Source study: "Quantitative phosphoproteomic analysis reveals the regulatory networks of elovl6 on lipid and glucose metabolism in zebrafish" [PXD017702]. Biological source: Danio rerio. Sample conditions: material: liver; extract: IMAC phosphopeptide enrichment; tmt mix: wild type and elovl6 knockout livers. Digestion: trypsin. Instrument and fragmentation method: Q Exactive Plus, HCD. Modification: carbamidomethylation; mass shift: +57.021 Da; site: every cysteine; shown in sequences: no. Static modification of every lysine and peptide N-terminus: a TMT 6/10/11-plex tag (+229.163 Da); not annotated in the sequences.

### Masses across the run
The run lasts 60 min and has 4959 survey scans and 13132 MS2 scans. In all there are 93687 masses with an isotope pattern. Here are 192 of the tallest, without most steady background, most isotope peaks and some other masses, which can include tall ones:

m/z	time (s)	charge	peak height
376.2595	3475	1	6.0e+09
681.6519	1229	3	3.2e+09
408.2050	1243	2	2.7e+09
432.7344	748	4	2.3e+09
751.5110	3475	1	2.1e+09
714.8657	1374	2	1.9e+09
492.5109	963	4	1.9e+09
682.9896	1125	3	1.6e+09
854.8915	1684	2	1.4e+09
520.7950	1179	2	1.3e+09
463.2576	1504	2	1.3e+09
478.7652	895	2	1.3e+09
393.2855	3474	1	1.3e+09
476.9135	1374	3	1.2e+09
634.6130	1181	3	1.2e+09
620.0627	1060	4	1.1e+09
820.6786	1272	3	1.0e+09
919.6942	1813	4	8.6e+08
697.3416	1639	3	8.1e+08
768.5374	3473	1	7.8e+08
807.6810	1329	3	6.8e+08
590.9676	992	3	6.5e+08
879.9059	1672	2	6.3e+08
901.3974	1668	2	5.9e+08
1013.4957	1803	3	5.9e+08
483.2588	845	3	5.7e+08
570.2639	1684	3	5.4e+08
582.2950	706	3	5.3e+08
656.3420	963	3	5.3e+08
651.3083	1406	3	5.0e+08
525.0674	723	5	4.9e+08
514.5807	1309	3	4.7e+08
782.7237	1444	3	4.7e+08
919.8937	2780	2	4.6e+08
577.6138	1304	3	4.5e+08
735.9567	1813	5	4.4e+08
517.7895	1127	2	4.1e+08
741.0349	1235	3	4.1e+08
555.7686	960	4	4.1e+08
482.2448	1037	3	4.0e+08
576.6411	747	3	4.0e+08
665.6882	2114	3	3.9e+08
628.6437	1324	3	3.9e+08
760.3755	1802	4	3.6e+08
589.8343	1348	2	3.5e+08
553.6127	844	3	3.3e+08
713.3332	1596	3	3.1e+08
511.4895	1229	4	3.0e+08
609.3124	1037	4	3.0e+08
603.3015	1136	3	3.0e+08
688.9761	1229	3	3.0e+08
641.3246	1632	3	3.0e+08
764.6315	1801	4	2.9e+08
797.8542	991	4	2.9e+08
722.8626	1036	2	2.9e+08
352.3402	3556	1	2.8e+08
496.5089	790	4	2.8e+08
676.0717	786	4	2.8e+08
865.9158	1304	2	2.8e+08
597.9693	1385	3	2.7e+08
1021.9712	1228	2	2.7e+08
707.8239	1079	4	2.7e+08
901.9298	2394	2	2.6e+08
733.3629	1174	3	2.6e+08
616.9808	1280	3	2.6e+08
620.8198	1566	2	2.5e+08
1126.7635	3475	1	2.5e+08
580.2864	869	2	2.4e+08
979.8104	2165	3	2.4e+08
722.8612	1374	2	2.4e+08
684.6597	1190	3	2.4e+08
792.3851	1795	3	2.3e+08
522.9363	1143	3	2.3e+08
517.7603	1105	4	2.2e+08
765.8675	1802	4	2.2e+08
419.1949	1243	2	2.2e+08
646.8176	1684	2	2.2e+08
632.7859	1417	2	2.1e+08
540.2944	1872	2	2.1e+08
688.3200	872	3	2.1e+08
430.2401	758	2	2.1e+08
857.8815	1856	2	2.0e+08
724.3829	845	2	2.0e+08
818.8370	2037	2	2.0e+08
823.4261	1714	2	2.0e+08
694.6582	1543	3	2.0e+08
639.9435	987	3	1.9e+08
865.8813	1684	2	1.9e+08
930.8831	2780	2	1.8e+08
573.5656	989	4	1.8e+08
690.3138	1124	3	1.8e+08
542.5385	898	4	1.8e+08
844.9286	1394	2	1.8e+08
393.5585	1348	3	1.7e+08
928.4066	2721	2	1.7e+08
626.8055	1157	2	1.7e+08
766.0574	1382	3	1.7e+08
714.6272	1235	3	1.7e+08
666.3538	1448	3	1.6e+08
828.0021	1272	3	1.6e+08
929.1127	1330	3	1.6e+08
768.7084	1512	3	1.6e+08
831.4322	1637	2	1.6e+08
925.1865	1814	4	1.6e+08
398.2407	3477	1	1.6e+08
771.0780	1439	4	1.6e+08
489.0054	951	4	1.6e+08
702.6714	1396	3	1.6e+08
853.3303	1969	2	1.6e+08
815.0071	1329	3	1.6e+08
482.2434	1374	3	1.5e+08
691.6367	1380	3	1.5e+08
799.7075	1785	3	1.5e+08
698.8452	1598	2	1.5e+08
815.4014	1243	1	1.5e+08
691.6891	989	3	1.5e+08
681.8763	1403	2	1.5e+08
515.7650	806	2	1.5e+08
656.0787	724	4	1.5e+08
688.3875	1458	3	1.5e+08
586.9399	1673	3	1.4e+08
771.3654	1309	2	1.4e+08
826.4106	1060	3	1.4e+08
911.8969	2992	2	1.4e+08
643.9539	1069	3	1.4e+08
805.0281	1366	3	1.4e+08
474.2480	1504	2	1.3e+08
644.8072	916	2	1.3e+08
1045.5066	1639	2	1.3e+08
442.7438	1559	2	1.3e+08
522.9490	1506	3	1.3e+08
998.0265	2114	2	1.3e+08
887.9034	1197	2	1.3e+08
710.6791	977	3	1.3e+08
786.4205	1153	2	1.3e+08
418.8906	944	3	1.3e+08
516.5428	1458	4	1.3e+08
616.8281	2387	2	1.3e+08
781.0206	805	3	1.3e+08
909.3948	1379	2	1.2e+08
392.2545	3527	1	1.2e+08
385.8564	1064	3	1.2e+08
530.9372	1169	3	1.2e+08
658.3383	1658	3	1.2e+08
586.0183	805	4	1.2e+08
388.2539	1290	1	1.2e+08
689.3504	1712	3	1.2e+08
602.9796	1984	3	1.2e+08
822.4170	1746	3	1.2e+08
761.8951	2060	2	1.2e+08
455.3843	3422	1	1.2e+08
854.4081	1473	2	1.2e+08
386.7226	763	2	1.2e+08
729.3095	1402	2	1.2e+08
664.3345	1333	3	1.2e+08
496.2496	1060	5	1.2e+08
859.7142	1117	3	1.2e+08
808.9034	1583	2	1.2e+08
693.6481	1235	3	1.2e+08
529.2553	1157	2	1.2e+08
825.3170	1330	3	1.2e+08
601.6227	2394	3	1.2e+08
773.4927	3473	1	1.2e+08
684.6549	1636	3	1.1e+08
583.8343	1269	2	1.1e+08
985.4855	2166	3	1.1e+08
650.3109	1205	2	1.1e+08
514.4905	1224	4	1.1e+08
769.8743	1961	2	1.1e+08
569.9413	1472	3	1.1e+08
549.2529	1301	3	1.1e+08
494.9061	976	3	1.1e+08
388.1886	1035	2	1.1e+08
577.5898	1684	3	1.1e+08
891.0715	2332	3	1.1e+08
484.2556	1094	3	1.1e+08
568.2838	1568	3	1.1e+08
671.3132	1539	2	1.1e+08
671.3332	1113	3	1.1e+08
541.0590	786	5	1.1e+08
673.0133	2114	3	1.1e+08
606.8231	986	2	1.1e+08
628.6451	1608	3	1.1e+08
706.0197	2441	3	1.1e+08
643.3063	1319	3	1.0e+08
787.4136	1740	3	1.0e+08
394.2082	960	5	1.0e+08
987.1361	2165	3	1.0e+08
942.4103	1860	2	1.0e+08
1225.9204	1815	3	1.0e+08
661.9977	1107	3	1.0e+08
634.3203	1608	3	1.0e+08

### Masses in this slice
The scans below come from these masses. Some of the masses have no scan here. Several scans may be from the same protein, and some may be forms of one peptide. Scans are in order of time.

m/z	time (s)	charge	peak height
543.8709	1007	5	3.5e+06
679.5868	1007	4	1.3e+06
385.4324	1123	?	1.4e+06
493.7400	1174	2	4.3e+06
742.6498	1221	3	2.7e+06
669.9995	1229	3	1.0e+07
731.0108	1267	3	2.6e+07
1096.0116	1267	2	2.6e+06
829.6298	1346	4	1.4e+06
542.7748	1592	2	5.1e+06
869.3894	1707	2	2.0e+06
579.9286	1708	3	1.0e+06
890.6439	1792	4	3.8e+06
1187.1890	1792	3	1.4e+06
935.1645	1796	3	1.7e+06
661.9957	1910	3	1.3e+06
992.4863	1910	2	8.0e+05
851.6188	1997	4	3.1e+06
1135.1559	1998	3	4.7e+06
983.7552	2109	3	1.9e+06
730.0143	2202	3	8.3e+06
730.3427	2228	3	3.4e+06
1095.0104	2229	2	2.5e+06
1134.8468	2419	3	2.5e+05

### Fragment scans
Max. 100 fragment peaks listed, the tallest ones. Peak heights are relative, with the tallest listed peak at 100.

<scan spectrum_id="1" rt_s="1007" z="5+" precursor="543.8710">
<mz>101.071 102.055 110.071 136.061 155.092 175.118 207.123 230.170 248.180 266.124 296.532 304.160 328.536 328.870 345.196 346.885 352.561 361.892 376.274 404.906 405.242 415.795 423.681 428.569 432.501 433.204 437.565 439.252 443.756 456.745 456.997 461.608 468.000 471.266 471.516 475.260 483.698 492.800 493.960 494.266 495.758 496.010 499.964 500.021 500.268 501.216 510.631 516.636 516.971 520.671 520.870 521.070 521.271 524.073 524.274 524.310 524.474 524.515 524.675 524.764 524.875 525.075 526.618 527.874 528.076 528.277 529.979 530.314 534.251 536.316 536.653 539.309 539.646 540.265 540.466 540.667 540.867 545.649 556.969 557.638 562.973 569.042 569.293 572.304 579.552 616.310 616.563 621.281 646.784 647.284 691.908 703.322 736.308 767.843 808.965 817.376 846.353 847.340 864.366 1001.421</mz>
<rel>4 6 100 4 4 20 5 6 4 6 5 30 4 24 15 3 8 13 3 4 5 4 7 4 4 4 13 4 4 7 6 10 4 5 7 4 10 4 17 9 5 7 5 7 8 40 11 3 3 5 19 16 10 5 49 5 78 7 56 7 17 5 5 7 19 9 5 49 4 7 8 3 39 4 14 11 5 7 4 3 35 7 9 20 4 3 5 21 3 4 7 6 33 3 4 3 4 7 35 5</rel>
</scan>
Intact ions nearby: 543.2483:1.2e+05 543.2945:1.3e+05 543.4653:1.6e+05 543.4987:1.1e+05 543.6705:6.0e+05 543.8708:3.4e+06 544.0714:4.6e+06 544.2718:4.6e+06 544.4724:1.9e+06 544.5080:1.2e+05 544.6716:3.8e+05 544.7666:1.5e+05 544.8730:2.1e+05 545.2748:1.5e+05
First choice: DGRKS(ph)VELGPHHQDSTEER
P(correct): 0.99
Next best: n/a
From: Kalirin RhoGEF kinase b (kalrnb, A0A2R8RHL8)
Peak labels:
y1: 175.118
y2: 304.160
y3: 433.204
y4: 534.251
y5: 621.281
y6: 736.308
y7: 864.366
y8: 1001.421
y8^2: 501.216
y11^2: 646.784
y12^2: 703.322
y13^2: 767.843
y14^2: 817.376
b1: 345.196
b7^3: 437.565
b8^3: 475.260
b9^3: 494.266
b10^3: 526.618
b11^3: 572.304
y7-H2O: 846.353
y7-NH3: 847.340
y7-H2O^2: 423.681
b5-H3PO4^2: 492.800
b9-H3PO4^2: 691.908
b11-H3PO4^2: 808.965
p-H3PO4^5: 524.274
p-H2O^5: 540.265
p-NH3^5: 540.466
HQ internal: 266.124
Imm-Q: 101.071
Imm-E: 102.055
Imm-H: 110.071
whole tag: 230.170
p-H3PO4^5+i: 524.474
p-H3PO4^5+2i: 524.675
p-H3PO4^5+3i: 524.875
p-NH3^5+i: 540.667
p-NH3^5+2i: 540.867
y11^2+i: 647.284

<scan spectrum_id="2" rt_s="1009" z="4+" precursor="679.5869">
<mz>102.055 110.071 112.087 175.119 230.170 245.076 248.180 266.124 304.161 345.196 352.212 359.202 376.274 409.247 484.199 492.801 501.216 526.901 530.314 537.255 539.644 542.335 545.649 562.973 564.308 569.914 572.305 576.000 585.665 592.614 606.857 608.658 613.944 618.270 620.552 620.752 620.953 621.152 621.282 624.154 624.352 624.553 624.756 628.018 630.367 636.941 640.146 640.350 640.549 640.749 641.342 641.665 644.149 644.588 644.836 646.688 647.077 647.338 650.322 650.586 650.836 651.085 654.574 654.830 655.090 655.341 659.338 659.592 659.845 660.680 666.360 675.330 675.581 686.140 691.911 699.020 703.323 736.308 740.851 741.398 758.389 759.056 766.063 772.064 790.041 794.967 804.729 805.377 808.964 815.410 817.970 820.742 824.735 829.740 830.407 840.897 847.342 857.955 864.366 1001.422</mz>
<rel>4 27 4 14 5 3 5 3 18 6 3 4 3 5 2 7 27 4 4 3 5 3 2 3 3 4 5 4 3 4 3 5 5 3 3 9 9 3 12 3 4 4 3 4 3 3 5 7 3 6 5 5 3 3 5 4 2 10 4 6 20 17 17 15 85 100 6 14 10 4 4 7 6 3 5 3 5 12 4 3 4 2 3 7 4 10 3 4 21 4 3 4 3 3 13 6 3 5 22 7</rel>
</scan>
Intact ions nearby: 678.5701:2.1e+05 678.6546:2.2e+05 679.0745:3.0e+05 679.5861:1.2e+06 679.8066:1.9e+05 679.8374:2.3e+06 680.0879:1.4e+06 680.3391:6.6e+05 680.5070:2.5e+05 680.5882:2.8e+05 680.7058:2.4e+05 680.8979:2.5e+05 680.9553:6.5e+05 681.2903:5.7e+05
Same neutral mass as scan 1, in a different charge state and at about the same time. Shared peaks include that scan's y1, y2, y5, y6, y7, y8, y8^2 and y12^2.
First choice: DGRKS(ph)VELGPHHQDSTEER
P(correct): 0.99
Next best: n/a
From: Kalirin RhoGEF kinase b (kalrnb, A0A2R8RHL8)
Peak labels:
y1: 175.119
y2: 304.161
y5: 621.282
y6: 736.308
y7: 864.366
y8: 1001.422
y8^2: 501.216
y10^2: 618.270
y12^2: 703.323
b1: 345.196
b11^2: 857.955
b11^3: 572.305
b13^3: 660.680
b14^3: 699.020
b17^3: 804.729
y7-NH3: 847.342
b5-H3PO4^2: 492.801
b6-H3PO4^2: 542.335
b7-H3PO4^2: 606.857
b7-NH3^2: 647.338
b9-H3PO4^2: 691.911
b11-H3PO4^2: 808.964
p-H3PO4^4: 655.090
p-NH3^4: 675.330
Imm-E: 102.055
Imm-H: 110.071
Imm-R-NH3: 112.087
whole tag: 230.170
p-H3PO4^4+i: 655.341
p-NH3^4+i: 675.581

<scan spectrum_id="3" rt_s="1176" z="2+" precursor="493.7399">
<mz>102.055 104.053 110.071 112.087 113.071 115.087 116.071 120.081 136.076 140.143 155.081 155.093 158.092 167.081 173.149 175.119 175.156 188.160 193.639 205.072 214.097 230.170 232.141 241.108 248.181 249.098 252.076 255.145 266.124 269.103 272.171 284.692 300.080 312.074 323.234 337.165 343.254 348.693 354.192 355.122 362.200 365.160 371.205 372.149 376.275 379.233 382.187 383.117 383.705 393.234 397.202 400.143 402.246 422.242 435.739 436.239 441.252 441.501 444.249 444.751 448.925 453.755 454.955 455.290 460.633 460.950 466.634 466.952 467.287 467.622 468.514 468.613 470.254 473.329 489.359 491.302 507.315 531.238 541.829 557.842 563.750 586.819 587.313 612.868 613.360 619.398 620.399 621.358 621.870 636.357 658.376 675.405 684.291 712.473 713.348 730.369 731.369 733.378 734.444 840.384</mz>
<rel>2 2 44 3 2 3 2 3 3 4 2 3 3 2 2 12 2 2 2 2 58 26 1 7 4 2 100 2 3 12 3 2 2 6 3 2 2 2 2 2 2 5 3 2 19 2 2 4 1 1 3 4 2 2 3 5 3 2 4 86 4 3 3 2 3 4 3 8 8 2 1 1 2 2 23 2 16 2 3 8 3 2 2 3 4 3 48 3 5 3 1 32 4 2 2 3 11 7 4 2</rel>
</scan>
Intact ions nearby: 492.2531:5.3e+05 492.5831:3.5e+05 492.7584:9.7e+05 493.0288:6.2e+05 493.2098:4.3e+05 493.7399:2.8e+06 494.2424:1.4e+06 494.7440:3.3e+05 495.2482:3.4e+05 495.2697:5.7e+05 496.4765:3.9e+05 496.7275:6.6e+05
First choice: unknown

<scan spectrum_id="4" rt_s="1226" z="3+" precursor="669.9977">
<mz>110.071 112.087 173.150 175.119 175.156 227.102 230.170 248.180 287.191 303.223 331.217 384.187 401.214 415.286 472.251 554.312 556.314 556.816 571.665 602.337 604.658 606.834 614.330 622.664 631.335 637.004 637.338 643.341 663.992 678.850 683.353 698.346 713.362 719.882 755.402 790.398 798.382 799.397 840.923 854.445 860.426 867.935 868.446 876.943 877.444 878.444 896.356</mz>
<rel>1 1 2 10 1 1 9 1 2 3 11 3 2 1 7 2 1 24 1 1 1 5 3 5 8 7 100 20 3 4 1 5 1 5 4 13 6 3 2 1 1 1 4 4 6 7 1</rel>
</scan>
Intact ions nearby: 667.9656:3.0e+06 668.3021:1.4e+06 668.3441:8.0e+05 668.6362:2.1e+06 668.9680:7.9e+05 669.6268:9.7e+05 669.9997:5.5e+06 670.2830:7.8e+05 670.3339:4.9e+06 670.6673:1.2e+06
First choice: TPGS(ph)EDGKPEAPER
P(correct): 0.99
Next best: n/a
From: Ataxin-2-like protein isoform X1 (atxn2l, A0A8M3AQQ2)
Peak labels:
y1: 175.119
y3: 401.214
y4: 472.251
y6: 698.346
y8^2: 556.816
y9^2: 614.330
y10^2: 678.850
b1: 331.217
b6: 896.356
y3-NH3: 384.187
y11-H3PO4^2: 713.362
y13-H3PO4^2: 790.398
b4-H3PO4: 554.312
b5-H3PO4: 683.353
b6-H3PO4: 798.382
b8-H3PO4^2: 606.834
b10-H3PO4^2: 719.882
b11-H3PO4^2: 755.402
b13-H3PO4^2: 868.446
a1: 303.223
p-H3PO4^3: 637.338
p-H2O^3: 663.992
PE internal: 227.102
GK internal: 415.286
Imm-R-NH3: 112.087
whole tag: 230.170

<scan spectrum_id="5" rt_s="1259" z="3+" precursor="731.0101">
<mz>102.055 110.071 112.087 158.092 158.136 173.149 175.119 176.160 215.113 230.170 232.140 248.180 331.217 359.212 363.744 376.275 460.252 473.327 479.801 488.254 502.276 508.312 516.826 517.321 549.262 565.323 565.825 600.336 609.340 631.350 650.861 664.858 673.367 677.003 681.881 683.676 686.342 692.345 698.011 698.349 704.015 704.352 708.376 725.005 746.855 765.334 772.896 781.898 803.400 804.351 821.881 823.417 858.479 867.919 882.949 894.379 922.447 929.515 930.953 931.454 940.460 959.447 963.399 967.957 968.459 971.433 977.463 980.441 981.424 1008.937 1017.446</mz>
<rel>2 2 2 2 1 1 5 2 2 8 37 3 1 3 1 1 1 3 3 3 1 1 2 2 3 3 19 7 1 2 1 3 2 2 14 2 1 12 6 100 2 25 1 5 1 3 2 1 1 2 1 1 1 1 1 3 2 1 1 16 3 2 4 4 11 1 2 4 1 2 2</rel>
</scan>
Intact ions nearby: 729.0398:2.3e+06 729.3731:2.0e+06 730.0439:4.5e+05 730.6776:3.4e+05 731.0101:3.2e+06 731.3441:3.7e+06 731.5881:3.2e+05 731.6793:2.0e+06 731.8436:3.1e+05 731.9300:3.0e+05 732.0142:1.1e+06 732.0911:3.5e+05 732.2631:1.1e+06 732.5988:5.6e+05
First choice: EELKGDS(ph)ESETTDGR
P(correct): 0.99
Next best: n/a
From: Remodeling and spacing factor 1 isoform X1 (rsf1b.1, A0A8M6Z8X0)
Peak labels:
y1: 175.119
y2: 232.140
y5: 549.262
y7: 765.334
y8: 894.379
b1: 359.212
b2: 488.254
b4^2: 479.801
b5^2: 508.312
b6^2: 565.825
b10^2: 821.881
b13^2: 980.441
y1-NH3: 158.092
y2-NH3: 215.113
y9-H3PO4: 963.399
y12-H3PO4^2: 746.855
y13-H3PO4^2: 803.400
y14-H3PO4^2: 867.919
b7-H3PO4^2: 600.336
b8-H3PO4^2: 664.858
b9-H3PO4^2: 708.376
b10-H3PO4^2: 772.896
b11-H3PO4^2: 823.417
b13-H3PO4^2: 931.454
b13-H2O^2: 971.433
a1: 331.217
p-H3PO4^3: 698.349
p-H2O^3: 725.005
Imm-E: 102.055
Imm-R-NH3: 112.087
whole tag: 230.170

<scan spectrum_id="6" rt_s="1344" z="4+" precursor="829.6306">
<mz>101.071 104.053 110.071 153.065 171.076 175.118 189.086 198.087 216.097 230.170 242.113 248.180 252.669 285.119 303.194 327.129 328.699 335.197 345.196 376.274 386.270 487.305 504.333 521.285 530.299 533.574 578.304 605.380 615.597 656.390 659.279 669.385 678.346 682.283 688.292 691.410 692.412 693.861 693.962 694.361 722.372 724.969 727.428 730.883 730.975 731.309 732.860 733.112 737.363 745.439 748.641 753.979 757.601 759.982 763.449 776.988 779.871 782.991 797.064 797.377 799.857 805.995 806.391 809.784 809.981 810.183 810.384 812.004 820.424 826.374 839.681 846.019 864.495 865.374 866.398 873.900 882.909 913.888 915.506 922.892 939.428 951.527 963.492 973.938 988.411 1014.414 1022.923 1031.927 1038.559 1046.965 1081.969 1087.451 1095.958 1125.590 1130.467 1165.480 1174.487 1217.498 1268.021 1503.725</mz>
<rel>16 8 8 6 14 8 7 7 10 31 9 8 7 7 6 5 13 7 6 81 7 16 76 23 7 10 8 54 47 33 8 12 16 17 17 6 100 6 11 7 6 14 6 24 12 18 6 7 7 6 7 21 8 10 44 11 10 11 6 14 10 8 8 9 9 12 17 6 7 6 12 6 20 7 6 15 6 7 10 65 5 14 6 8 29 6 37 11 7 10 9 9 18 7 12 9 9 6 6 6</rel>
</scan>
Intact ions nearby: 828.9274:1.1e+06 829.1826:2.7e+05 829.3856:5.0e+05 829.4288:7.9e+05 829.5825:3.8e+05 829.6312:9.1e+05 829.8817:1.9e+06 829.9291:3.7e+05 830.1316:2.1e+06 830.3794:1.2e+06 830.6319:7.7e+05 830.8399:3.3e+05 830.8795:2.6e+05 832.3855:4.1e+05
First choice: RAPDRTDNAEY(ph)MDMSQSSSTASTQK
P(correct): 0.98
Next best: n/a
From: Insulin receptor substrate 2-B (irs4b, A0A8M3B1G1)
Peak labels:
y1: 376.274
y2: 504.333
y2^2: 252.669
y3: 605.380
y3^2: 303.194
y4: 692.412
y5: 763.449
y6: 864.495
y7: 951.527
y8: 1038.559
y9: 1125.590
b1: 386.270
b4: 669.385
b4^2: 335.197
b7^2: 521.285
b8^2: 578.304
b10^2: 678.346
b11^2: 799.857
b11^3: 533.574
b12^2: 865.374
b13^2: 922.892
b13^3: 615.597
b14^2: 988.411
b14^3: 659.279
b15^2: 1031.927
b15^3: 688.292
b16^2: 1095.958
b16^3: 730.975
b17^3: 759.982
y2-NH3: 487.305
y5-H2O: 745.439
b13-H2O^2: 913.888
b15-H2O^2: 1022.923
b16-NH3^2: 1087.451
b17-H2O^2: 1130.467
b19-H2O^2: 1217.498
b20-H2O^2: 1268.021
ST-H2O internal: 171.076
ST internal: 189.086
SQ-H2O internal: 198.087
SQ internal: 216.097
Imm-Q: 101.071
Imm-M: 104.053
whole tag: 230.170
b16^3+i: 731.309

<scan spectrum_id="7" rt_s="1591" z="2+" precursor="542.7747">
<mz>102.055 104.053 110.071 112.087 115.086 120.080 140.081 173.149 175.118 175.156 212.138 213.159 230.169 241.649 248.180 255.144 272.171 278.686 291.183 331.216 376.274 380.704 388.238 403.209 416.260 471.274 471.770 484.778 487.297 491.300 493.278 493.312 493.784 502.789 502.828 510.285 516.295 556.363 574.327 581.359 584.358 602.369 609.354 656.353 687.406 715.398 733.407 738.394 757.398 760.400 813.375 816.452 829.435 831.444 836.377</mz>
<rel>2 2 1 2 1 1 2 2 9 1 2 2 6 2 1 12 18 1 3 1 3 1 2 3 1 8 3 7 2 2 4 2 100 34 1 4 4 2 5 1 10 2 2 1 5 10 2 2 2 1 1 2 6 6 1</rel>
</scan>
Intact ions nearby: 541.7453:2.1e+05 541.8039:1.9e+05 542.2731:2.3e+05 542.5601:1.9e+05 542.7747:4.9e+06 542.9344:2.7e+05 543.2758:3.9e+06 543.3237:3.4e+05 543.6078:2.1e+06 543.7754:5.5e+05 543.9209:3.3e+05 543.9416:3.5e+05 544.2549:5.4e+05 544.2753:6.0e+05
First choice: TGT(ph)LMPR
P(correct): 0.99
Next best: n/a
From: Myosin-IIIb isoform X1 (LOC556989, A0A8N7T6I8)
Peak labels:
y1: 175.118
y2: 272.171
y3: 403.209
y4: 516.295
b1: 331.216
b2: 388.238
b5: 813.375
y2-NH3: 255.144
y6-H3PO4: 656.353
b3-H3PO4: 471.274
b4-H3PO4: 584.358
b5-H3PO4: 715.398
p-H3PO4^2: 493.784
Imm-M: 104.053
Imm-R-NH3: 112.087
whole tag: 230.169

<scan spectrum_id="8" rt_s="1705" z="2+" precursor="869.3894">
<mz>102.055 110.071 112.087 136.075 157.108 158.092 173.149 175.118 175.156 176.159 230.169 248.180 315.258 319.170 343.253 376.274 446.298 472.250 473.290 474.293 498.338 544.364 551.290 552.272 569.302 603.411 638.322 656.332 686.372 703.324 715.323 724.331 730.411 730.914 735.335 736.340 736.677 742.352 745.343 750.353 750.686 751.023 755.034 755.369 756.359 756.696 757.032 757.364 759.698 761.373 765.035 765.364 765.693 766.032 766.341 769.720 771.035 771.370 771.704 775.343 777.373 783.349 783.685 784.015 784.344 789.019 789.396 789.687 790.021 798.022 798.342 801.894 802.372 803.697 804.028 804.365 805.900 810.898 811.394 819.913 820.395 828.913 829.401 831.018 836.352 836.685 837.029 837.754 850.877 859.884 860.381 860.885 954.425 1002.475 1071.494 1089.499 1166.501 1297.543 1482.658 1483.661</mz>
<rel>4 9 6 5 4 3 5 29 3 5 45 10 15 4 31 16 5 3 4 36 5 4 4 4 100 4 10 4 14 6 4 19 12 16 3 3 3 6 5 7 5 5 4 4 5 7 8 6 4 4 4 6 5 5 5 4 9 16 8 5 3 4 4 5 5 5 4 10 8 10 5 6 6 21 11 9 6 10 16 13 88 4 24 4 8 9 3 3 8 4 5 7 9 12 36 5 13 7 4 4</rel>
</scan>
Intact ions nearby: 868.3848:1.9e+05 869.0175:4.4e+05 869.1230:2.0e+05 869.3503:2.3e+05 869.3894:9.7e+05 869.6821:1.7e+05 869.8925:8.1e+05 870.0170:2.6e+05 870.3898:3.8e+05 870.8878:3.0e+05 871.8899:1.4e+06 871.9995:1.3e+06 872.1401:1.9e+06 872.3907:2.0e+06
First choice: IMPDSNDS(ph)PPAER
P(correct): 0.95
Next best: n/a
From: Spindlin-1 (spina, A0A8M1PRR3)
Peak labels:
y1: 175.118
y4: 472.250
y5: 569.302
b1: 343.253
b2: 474.293
b4: 686.372
b7: 1002.475
y1-H2O: 157.108
y1-NH3: 158.092
y5-H2O: 551.290
y5-NH3: 552.272
y6-H3PO4: 638.322
y9-H3PO4: 954.425
y11-H3PO4: 1166.501
y12-H3PO4: 1297.543
b8-H3PO4: 1071.494
a1: 315.258
a2: 446.298
p-H3PO4^2: 820.395
p-H2O^2: 860.381
Imm-E: 102.055
Imm-R-NH3: 112.087
whole tag: 230.169
p-H2O^2+i: 860.885

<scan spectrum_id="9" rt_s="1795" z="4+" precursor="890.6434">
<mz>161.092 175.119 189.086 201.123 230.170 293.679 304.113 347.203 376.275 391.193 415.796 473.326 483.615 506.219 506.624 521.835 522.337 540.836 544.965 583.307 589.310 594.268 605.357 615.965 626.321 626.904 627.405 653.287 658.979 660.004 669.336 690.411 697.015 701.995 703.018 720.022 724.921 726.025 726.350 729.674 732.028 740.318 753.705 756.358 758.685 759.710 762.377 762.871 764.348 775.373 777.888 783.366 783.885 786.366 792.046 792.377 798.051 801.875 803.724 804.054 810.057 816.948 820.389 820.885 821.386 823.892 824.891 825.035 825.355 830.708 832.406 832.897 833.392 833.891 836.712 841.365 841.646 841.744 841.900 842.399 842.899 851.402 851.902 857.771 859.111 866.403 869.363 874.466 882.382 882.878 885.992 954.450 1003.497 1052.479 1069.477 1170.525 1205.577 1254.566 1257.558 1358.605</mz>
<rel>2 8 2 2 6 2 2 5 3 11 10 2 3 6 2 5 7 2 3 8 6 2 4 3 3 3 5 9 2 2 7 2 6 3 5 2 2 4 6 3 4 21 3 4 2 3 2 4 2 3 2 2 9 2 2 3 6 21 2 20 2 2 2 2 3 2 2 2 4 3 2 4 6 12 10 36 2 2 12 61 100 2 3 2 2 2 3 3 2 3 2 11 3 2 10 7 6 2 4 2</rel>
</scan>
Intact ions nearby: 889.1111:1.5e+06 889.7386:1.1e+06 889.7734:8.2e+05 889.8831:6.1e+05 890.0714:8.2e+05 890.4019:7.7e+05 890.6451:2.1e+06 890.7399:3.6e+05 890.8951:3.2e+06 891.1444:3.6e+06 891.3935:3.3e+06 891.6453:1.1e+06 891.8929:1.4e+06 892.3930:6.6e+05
First choice: RAEHKEGLS(ph)S(ph)DDEETSTDITSFDSER
P(correct): 0.95
Next best: n/a
From: PAX3 and PAX7-binding protein 1 (paxbp1, E9QDJ4)
Peak labels:
y1: 175.119
y3: 391.193
y4: 506.219
y5: 653.287
y6: 740.318
y7: 841.365
y8: 954.450
y9: 1069.477
y10: 1170.525
y11: 1257.558
y12: 1358.605
b3^2: 293.679
b5^2: 540.836
b6^2: 605.357
b8^2: 690.411
b18^3: 869.363
b9-H3PO4^2: 724.921
b14-H3PO4^2: 1052.479
b18-H3PO4^2: 1254.566
STD internal: 304.113
whole tag: 230.170

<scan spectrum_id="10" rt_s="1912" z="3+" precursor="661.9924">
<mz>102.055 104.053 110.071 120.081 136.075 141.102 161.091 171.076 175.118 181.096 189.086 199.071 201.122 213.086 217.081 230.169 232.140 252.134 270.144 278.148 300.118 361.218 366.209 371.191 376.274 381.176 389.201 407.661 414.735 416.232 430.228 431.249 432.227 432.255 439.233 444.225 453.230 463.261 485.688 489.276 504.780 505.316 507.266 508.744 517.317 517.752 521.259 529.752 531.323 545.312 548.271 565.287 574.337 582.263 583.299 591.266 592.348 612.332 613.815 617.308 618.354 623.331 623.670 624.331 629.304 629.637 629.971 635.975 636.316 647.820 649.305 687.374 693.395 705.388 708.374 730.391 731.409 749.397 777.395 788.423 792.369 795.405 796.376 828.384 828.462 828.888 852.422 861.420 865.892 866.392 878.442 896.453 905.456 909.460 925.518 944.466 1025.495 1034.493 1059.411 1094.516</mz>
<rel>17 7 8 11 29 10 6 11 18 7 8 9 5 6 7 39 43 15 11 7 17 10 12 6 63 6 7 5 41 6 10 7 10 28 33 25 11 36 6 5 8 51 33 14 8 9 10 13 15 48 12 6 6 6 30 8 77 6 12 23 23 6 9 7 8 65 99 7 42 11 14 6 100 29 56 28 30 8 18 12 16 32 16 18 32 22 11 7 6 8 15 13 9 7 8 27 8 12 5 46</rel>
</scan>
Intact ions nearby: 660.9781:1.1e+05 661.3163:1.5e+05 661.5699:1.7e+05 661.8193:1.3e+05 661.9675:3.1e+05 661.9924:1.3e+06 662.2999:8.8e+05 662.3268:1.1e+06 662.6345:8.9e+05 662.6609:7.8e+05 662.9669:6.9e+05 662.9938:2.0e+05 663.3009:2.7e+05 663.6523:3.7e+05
First choice: DSIYSTES(ph)VTSEK
P(correct): 0.99
Next best: n/a
From: Multiple C2 and transmembrane domain-containing protein 2 isoform X1 (mctp2b, A0AC58G3D3)
Peak labels:
y1: 376.274
y2: 505.316
y3: 592.348
y4: 693.395
b2: 432.227
b3: 545.312
b4: 708.374
b5: 795.405
b6: 896.453
b7: 1025.495
y3-H2O: 574.337
y6-H3PO4^2: 431.249
b5-H2O: 777.395
b6-H2O: 878.442
b8-H3PO4: 1094.516
a3: 517.317
Imm-E: 102.055
Imm-Y: 136.075
whole tag: 230.169

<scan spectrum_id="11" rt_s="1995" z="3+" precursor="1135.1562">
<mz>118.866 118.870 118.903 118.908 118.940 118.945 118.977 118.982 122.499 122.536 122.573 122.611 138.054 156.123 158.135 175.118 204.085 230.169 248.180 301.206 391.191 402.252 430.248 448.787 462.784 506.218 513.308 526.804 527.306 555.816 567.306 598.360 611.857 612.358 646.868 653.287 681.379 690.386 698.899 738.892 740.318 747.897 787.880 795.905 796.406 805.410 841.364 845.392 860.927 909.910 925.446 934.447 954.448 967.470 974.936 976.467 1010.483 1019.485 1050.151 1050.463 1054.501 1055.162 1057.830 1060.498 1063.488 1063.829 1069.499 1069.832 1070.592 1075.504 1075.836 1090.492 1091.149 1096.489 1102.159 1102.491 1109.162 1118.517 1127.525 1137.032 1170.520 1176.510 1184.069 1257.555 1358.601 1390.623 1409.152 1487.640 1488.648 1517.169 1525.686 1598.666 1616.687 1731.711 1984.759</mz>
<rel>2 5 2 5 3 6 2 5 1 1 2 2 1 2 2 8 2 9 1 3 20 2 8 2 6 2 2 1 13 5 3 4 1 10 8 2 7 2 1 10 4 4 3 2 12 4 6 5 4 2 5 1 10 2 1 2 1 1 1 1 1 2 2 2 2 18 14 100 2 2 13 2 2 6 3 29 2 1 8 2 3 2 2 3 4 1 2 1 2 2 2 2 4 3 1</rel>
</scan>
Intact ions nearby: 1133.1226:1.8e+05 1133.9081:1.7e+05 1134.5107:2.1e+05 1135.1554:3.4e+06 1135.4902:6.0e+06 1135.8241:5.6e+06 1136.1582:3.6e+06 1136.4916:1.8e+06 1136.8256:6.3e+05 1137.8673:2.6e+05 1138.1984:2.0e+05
Compared with scan 9, this peptide measures about 156.10 Da lighter. The peaks in common include that scan's y4, y5, y6, y7, y8, y10, y11 and y12. Shifted by that mass, divided by the ion's charge: scan 9's b5^2 to 462.784 (b4^2 here), b6^2 to 527.306 (b5^2 here), b8^2 to 612.358 (b7^2 here).
First choice: AEHKEGLS(ph)S(ph)DDEETSTDITSFDSER
P(correct): 0.99
Next best: n/a
From: PAX3 and PAX7-binding protein 1 (paxbp1, E9QDJ4)
Peak labels:
y1: 175.118
y3: 391.191
y4: 506.218
y5: 653.287
y6: 740.318
y7: 841.364
y8: 954.448
y10: 1170.520
y11: 1257.555
y12: 1358.601
y13: 1487.640
y14: 1616.687
y15: 1731.711
b1: 301.206
b2: 430.248
b3: 567.306
b4^2: 462.784
b5^2: 527.306
b6^2: 555.816
b7^2: 612.358
y14-H2O: 1598.666
b8-H3PO4^2: 646.868
b10-H3PO4^2: 787.880
b11-H3PO4^2: 845.392
b12-H3PO4^2: 909.910
b17-H3PO4^2: 1176.510
a2: 402.252
p-H3PO4^3: 1102.491
whole tag: 230.169
y13+i: 1488.648

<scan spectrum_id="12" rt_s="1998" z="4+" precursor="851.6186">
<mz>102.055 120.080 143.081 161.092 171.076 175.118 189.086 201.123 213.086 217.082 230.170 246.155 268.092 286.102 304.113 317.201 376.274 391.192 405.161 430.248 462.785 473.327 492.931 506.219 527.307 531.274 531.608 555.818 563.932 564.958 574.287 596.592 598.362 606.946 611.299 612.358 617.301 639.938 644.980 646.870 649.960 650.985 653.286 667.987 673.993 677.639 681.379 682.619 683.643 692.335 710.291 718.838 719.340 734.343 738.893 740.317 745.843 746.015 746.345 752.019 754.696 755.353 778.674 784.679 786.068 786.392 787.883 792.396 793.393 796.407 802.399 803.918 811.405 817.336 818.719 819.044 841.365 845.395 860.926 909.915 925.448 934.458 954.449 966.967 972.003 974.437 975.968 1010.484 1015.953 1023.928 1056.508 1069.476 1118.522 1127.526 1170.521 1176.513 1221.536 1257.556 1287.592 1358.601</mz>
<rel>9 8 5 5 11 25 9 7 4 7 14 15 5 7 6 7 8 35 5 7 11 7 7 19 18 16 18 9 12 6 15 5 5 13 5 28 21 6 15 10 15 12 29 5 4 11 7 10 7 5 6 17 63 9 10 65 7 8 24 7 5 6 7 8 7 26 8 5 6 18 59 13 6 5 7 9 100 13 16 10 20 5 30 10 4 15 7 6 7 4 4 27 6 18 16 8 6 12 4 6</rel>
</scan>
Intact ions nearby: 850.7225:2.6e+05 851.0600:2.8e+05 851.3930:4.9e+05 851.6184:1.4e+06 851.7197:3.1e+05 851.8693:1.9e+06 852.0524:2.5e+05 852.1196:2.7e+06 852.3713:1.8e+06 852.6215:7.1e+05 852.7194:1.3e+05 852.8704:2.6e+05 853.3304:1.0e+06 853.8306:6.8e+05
Same neutral mass as scan 11, in a different charge state and at about the same time. Recurring here: that scan's y4, y5, y6, y7, y8, y10, y11 and y12.
First choice: AEHKEGLS(ph)S(ph)DDEETSTDITSFDSER
P(correct): 0.99
Next best: n/a
From: PAX3 and PAX7-binding protein 1 (paxbp1, E9QDJ4)
Peak labels:
y1: 175.118
y3: 391.192
y4: 506.219
y5: 653.286
y6: 740.317
y7: 841.365
y8: 954.449
y9: 1069.476
y10: 1170.521
y11: 1257.556
y12: 1358.601
b2: 430.248
b4^2: 462.785
b5^2: 527.307
b6^2: 555.818
b7^2: 612.358
b11^3: 596.592
b13^3: 682.619
b17^3: 817.336
b8-H3PO4^2: 646.870
b10-H3PO4^2: 787.883
b11-H3PO4^2: 845.395
b12-H3PO4^2: 909.915
b13-H3PO4^2: 974.437
b17-H3PO4^2: 1176.513
TS-CO internal: 161.092
TS-H2O internal: 171.076
TS internal: 189.086
TD internal: 217.082
STD-H2O internal: 286.102
STD internal: 304.113
TSTD internal: 405.161
Imm-E: 102.055
Imm-F: 120.080
whole tag: 230.170

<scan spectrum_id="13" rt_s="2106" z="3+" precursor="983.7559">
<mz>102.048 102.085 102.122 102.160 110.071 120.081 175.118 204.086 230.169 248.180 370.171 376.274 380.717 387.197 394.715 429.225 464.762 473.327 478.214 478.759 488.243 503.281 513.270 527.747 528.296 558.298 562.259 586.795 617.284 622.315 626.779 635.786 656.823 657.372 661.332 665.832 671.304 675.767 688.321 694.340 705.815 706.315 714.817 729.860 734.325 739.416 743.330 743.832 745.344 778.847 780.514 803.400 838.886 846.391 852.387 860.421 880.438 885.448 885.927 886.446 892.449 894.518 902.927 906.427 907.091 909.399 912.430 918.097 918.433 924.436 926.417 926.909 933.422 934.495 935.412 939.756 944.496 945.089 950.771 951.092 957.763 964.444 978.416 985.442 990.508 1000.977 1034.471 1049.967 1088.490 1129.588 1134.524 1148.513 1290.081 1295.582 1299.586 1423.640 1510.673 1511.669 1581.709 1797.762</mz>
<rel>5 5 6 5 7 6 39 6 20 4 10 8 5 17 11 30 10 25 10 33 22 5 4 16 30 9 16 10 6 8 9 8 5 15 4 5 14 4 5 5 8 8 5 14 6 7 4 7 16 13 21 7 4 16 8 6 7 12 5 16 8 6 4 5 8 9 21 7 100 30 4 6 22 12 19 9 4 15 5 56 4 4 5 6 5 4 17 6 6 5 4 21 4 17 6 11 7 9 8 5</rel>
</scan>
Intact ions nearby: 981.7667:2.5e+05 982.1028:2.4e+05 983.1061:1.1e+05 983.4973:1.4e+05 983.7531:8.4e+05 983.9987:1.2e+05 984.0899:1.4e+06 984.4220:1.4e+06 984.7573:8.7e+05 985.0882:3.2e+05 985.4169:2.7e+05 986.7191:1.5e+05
First choice: FGS(ph)RES(ph)VSEASGAFNTSTGAETPDR
P(correct): 0.99
Next best: n/a
From: Solute carrier family 12 member 6 isoform X1 (slc12a6, A0AC58G2H4)
Peak labels:
y1: 175.118
y3: 387.197
y4: 488.243
y5: 617.284
y6: 688.321
y7: 745.344
y8: 846.391
y9: 933.422
y10: 1034.471
y11: 1148.513
y12: 1295.582
y14: 1423.640
y15: 1510.673
y16: 1581.709
y3-NH3: 370.171
b3-H3PO4: 503.281
b5-H3PO4^2: 394.715
b6-H3PO4^2: 478.214
b7-H3PO4^2: 527.747
b9-H3PO4^2: 635.786
b9-H2O^2: 675.767
b11-H3PO4^2: 714.817
b12-H3PO4^2: 743.330
b13-H3PO4^2: 778.847
b14-H3PO4^2: 852.387
b15-H3PO4^2: 909.399
p-H3PO4^3: 951.092
Imm-F: 120.081
whole tag: 230.169
b12-H3PO4^2+i: 743.832
y15+i: 1511.669

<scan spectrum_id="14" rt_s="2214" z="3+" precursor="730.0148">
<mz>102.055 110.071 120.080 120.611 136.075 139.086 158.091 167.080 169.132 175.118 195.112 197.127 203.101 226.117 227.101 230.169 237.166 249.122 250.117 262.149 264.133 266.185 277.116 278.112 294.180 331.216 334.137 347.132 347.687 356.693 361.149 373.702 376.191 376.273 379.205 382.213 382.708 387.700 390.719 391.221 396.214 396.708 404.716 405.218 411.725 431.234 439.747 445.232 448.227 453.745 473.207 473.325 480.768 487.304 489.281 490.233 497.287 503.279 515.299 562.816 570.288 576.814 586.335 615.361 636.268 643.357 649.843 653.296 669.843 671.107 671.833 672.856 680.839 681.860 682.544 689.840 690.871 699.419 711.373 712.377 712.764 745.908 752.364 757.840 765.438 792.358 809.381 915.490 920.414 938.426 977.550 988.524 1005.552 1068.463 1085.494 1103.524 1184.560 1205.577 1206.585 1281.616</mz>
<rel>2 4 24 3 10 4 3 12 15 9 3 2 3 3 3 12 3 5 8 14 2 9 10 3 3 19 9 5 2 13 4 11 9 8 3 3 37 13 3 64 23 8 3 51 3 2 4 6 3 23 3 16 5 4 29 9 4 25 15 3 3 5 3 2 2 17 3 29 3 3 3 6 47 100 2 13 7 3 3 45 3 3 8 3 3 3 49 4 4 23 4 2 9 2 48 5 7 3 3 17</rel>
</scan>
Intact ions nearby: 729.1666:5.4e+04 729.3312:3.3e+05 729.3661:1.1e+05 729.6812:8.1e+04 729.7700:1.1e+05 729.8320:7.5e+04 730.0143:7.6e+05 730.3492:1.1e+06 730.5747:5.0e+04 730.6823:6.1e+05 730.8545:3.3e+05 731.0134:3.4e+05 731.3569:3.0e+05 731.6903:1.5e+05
First choice: TPSQS(ph)PPVFEGVYNNSR
P(correct): 0.99
Next best: n/a
From: Ataxin-2-like protein isoform X1 (atxn2l, A0A8M3AQQ2)
Peak labels:
y1: 175.118
y2: 262.149
y3: 376.191
y4: 490.233
y5: 653.296
y6: 752.364
y7: 809.381
y8: 938.426
y9: 1085.494
y10: 1184.560
y11: 1281.616
y12^2: 689.840
b1: 331.216
b3: 515.299
b4: 643.357
b8: 1103.524
y1-NH3: 158.091
y4-NH3: 473.207
y5-NH3: 636.268
y8-H2O: 920.414
y9-NH3: 1068.463
b3-H2O: 497.287
b5-H3PO4: 712.377
b8-H3PO4: 1005.552
a3: 487.304
a4: 615.361
PV-CO internal: 169.132
PP internal: 195.112
PV internal: 197.127
FE-CO internal: 249.122
YN-CO internal: 250.117
FE internal: 277.116
YN internal: 278.112
PPV internal: 294.180
FEG internal: 334.137
PPVFE internal: 570.288
Imm-E: 102.055
Imm-F: 120.080
Imm-Y: 136.075
whole tag: 230.169

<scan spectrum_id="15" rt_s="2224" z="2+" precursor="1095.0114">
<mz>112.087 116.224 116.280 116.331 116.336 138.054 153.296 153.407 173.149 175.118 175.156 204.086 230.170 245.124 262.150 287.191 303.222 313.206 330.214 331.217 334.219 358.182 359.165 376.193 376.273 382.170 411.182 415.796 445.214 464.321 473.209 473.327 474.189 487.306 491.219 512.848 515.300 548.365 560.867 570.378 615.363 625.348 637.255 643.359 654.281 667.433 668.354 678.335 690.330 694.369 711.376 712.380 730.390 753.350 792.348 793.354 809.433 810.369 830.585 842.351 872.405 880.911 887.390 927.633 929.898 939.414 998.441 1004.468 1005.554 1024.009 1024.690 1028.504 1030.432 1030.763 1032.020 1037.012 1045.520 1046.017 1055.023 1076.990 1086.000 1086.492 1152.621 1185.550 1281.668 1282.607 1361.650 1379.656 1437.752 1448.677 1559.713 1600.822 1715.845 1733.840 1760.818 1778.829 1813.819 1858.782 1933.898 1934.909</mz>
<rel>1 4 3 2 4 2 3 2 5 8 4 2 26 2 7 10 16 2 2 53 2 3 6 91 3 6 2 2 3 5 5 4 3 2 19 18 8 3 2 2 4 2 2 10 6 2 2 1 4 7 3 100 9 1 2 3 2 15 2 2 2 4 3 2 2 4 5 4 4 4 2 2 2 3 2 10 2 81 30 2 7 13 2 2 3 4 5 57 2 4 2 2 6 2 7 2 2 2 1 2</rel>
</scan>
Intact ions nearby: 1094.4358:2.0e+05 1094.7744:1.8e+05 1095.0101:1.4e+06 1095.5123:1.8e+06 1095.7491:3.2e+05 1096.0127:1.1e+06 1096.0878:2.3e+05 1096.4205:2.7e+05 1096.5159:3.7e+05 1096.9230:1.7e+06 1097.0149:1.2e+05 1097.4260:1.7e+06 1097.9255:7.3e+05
Against scan 14, the neutral mass is about 0.99 Da heavier. Shared peaks include scan 14's b1, b3, b4, y1, y2 and y3. Shifted by that mass: scan 14's y4 to 491.219, y5 to 654.281, y6 to 753.350, y8 to 939.414, y10 to 1185.550.
First choice: TPSQS(ph)PPVFEGVYN(deam)NSR
P(correct): 0.90
Next best: n/a
From: Ataxin-2-like protein isoform X1 (atxn2l, A0A8M3AQQ2)
Peak labels:
y1: 175.118
y2: 262.150
y3: 376.193
y4: 491.219
y5: 654.281
y6: 753.350
y8: 939.414
y10: 1185.550
y11: 1282.607
y12^2: 690.330
y16: 1858.782
y16^2: 929.898
b1: 331.217
b3: 515.300
b4: 643.359
b7: 1004.468
b14: 1813.819
y2-NH3: 245.124
y3-H2O: 358.182
y3-NH3: 359.165
y4-H2O: 473.209
y4-NH3: 474.189
y5-NH3: 637.255
y13-H3PO4: 1448.677
y16-H3PO4: 1760.818
y16-H3PO4^2: 880.911
b4-H2O: 625.348
b5-H3PO4: 712.380
b5-H2O: 792.348
b6-H3PO4: 809.433
b8-H3PO4: 1005.554
b9-H3PO4: 1152.621
b10-H3PO4: 1281.668
b12-H3PO4: 1437.752
b13-H3PO4: 1600.822
b14-H3PO4: 1715.845
a1: 303.222
a3: 487.306
a4: 615.363
p-H3PO4^2: 1046.017
p-H2O^2: 1086.000
Imm-R-NH3: 112.087
whole tag: 230.170

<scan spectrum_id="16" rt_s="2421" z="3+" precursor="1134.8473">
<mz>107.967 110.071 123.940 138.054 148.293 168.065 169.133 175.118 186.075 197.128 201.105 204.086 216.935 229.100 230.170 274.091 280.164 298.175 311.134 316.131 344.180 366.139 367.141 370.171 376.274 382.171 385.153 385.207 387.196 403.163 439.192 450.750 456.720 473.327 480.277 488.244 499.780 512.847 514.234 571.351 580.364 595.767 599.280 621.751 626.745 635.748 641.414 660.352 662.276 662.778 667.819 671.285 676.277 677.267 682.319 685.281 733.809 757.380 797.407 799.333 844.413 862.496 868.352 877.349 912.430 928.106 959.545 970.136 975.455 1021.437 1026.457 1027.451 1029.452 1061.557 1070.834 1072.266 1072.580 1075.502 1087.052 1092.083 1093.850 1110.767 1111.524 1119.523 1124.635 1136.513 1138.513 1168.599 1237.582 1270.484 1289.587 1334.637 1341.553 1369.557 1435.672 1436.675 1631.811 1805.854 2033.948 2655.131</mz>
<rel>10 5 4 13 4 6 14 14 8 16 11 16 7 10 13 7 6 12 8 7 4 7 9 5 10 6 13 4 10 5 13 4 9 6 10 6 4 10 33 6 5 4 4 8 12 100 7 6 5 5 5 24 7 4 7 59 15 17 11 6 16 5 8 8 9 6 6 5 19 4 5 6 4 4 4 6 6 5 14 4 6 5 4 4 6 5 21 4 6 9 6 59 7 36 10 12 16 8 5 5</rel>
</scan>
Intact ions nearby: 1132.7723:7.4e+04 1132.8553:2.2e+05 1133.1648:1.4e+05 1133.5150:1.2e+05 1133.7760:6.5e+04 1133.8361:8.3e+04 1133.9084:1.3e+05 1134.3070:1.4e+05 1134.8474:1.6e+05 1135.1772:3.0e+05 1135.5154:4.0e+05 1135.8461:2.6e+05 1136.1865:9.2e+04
First choice: TQSNHDDY(ph)VPMSSPVTPVYMSPTATPDR
P(correct): 0.99
Next best: n/a
From: Insulin receptor substrate 2-B (irs4b, A0A8M3B1G1)
Peak labels:
y1: 175.118
y3: 387.196
y4: 488.244
y7: 757.380
y8: 844.413
y9: 975.455
y10: 1138.513
y11: 1237.582
y12: 1334.637
y12^2: 667.819
y13: 1435.672
y15: 1631.811
y17: 1805.854
y19: 2033.948
b4: 660.352
b5: 797.407
b6: 912.430
b6^2: 456.720
b7: 1027.451
b7^2: 514.234
b8: 1270.484
b8^2: 635.748
b9: 1369.557
b9^2: 685.281
b10^2: 733.809
b11^2: 799.333
y3-NH3: 370.171
b8-H2O^2: 626.745
b9-H2O^2: 676.277
b13-H2O^2: 877.349
a9: 1341.553
VP-CO internal: 169.133
VP internal: 197.128
PM-CO internal: 201.105
PM internal: 229.100
PVT-H2O internal: 280.164
PVT internal: 298.175
PMS internal: 316.131
SPVT internal: 385.207
PMSS internal: 403.163
PMSSPV internal: 599.280
Imm-H: 110.071
whole tag: 230.170
y13+i: 1436.675

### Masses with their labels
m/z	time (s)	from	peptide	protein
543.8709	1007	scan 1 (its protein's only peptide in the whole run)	DGRKS(ph)VELGPHHQDSTEER	kalrnb (rests on one peptide)
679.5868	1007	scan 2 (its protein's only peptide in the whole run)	DGRKS(ph)VELGPHHQDSTEER	kalrnb (rests on one peptide)
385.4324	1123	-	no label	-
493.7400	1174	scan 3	no label	-
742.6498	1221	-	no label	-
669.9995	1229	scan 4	TPGS(ph)EDGKPEAPER	atxn2l
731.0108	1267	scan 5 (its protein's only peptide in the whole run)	EELKGDS(ph)ESETTDGR	rsf1b.1 (rests on one peptide)
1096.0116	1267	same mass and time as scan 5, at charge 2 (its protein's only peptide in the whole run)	EELKGDS(ph)ESETTDGR	rsf1b.1 (rests on one peptide)
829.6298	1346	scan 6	RAPDRTDNAEY(ph)MDMSQSSSTASTQK	irs4b
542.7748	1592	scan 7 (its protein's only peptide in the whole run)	TGT(ph)LMPR	Myosin-IIIb isoform X1 (A0A8N7T6I8) (rests on one peptide)
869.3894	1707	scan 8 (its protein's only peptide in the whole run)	IMPDSNDS(ph)PPAER	spina (rests on one peptide)
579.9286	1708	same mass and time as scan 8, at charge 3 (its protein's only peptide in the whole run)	IMPDSNDS(ph)PPAER	spina (rests on one peptide)
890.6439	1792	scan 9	RAEHKEGLS(ph)S(ph)DDEETSTDITSFDSER	paxbp1
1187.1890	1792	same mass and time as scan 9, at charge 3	RAEHKEGLS(ph)S(ph)DDEETSTDITSFDSER	paxbp1
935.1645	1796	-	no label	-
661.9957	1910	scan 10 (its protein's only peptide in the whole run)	DSIYSTES(ph)VTSEK	mctp2b (rests on one peptide)
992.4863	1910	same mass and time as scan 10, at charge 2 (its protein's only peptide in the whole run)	DSIYSTES(ph)VTSEK	mctp2b (rests on one peptide)
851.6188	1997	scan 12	AEHKEGLS(ph)S(ph)DDEETSTDITSFDSER	paxbp1
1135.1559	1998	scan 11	AEHKEGLS(ph)S(ph)DDEETSTDITSFDSER	paxbp1
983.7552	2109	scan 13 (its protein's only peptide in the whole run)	FGS(ph)RES(ph)VSEASGAFNTSTGAETPDR	slc12a6 (rests on one peptide)
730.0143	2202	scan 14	TPSQS(ph)PPVFEGVYNNSR	atxn2l
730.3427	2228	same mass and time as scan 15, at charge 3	TPSQS(ph)PPVFEGVYN(deam)NSR	atxn2l
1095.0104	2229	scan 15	TPSQS(ph)PPVFEGVYN(deam)NSR	atxn2l
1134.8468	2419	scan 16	TQSNHDDY(ph)VPMSSPVTPVYMSPTATPDR	irs4b

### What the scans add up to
- Scans 4, 14 and 15: 2 peptides of Ataxin-2-like protein isoform X1 (atxn2l, A0A8M3AQQ2). These scans cover residues 47-63 and 624-637 of its 998 residues.
- Scans 6 and 16: 2 peptides of Insulin receptor substrate 2-B (irs4b, A0A8M3B1G1). These scans cover residues 752-776 and 810-837 of its 1158 residues.
- Scans 9, 11 and 12: 2 peptides of PAX3 and PAX7-binding protein 1 (paxbp1, E9QDJ4). These scans cover residues 524-549 of its 894 residues.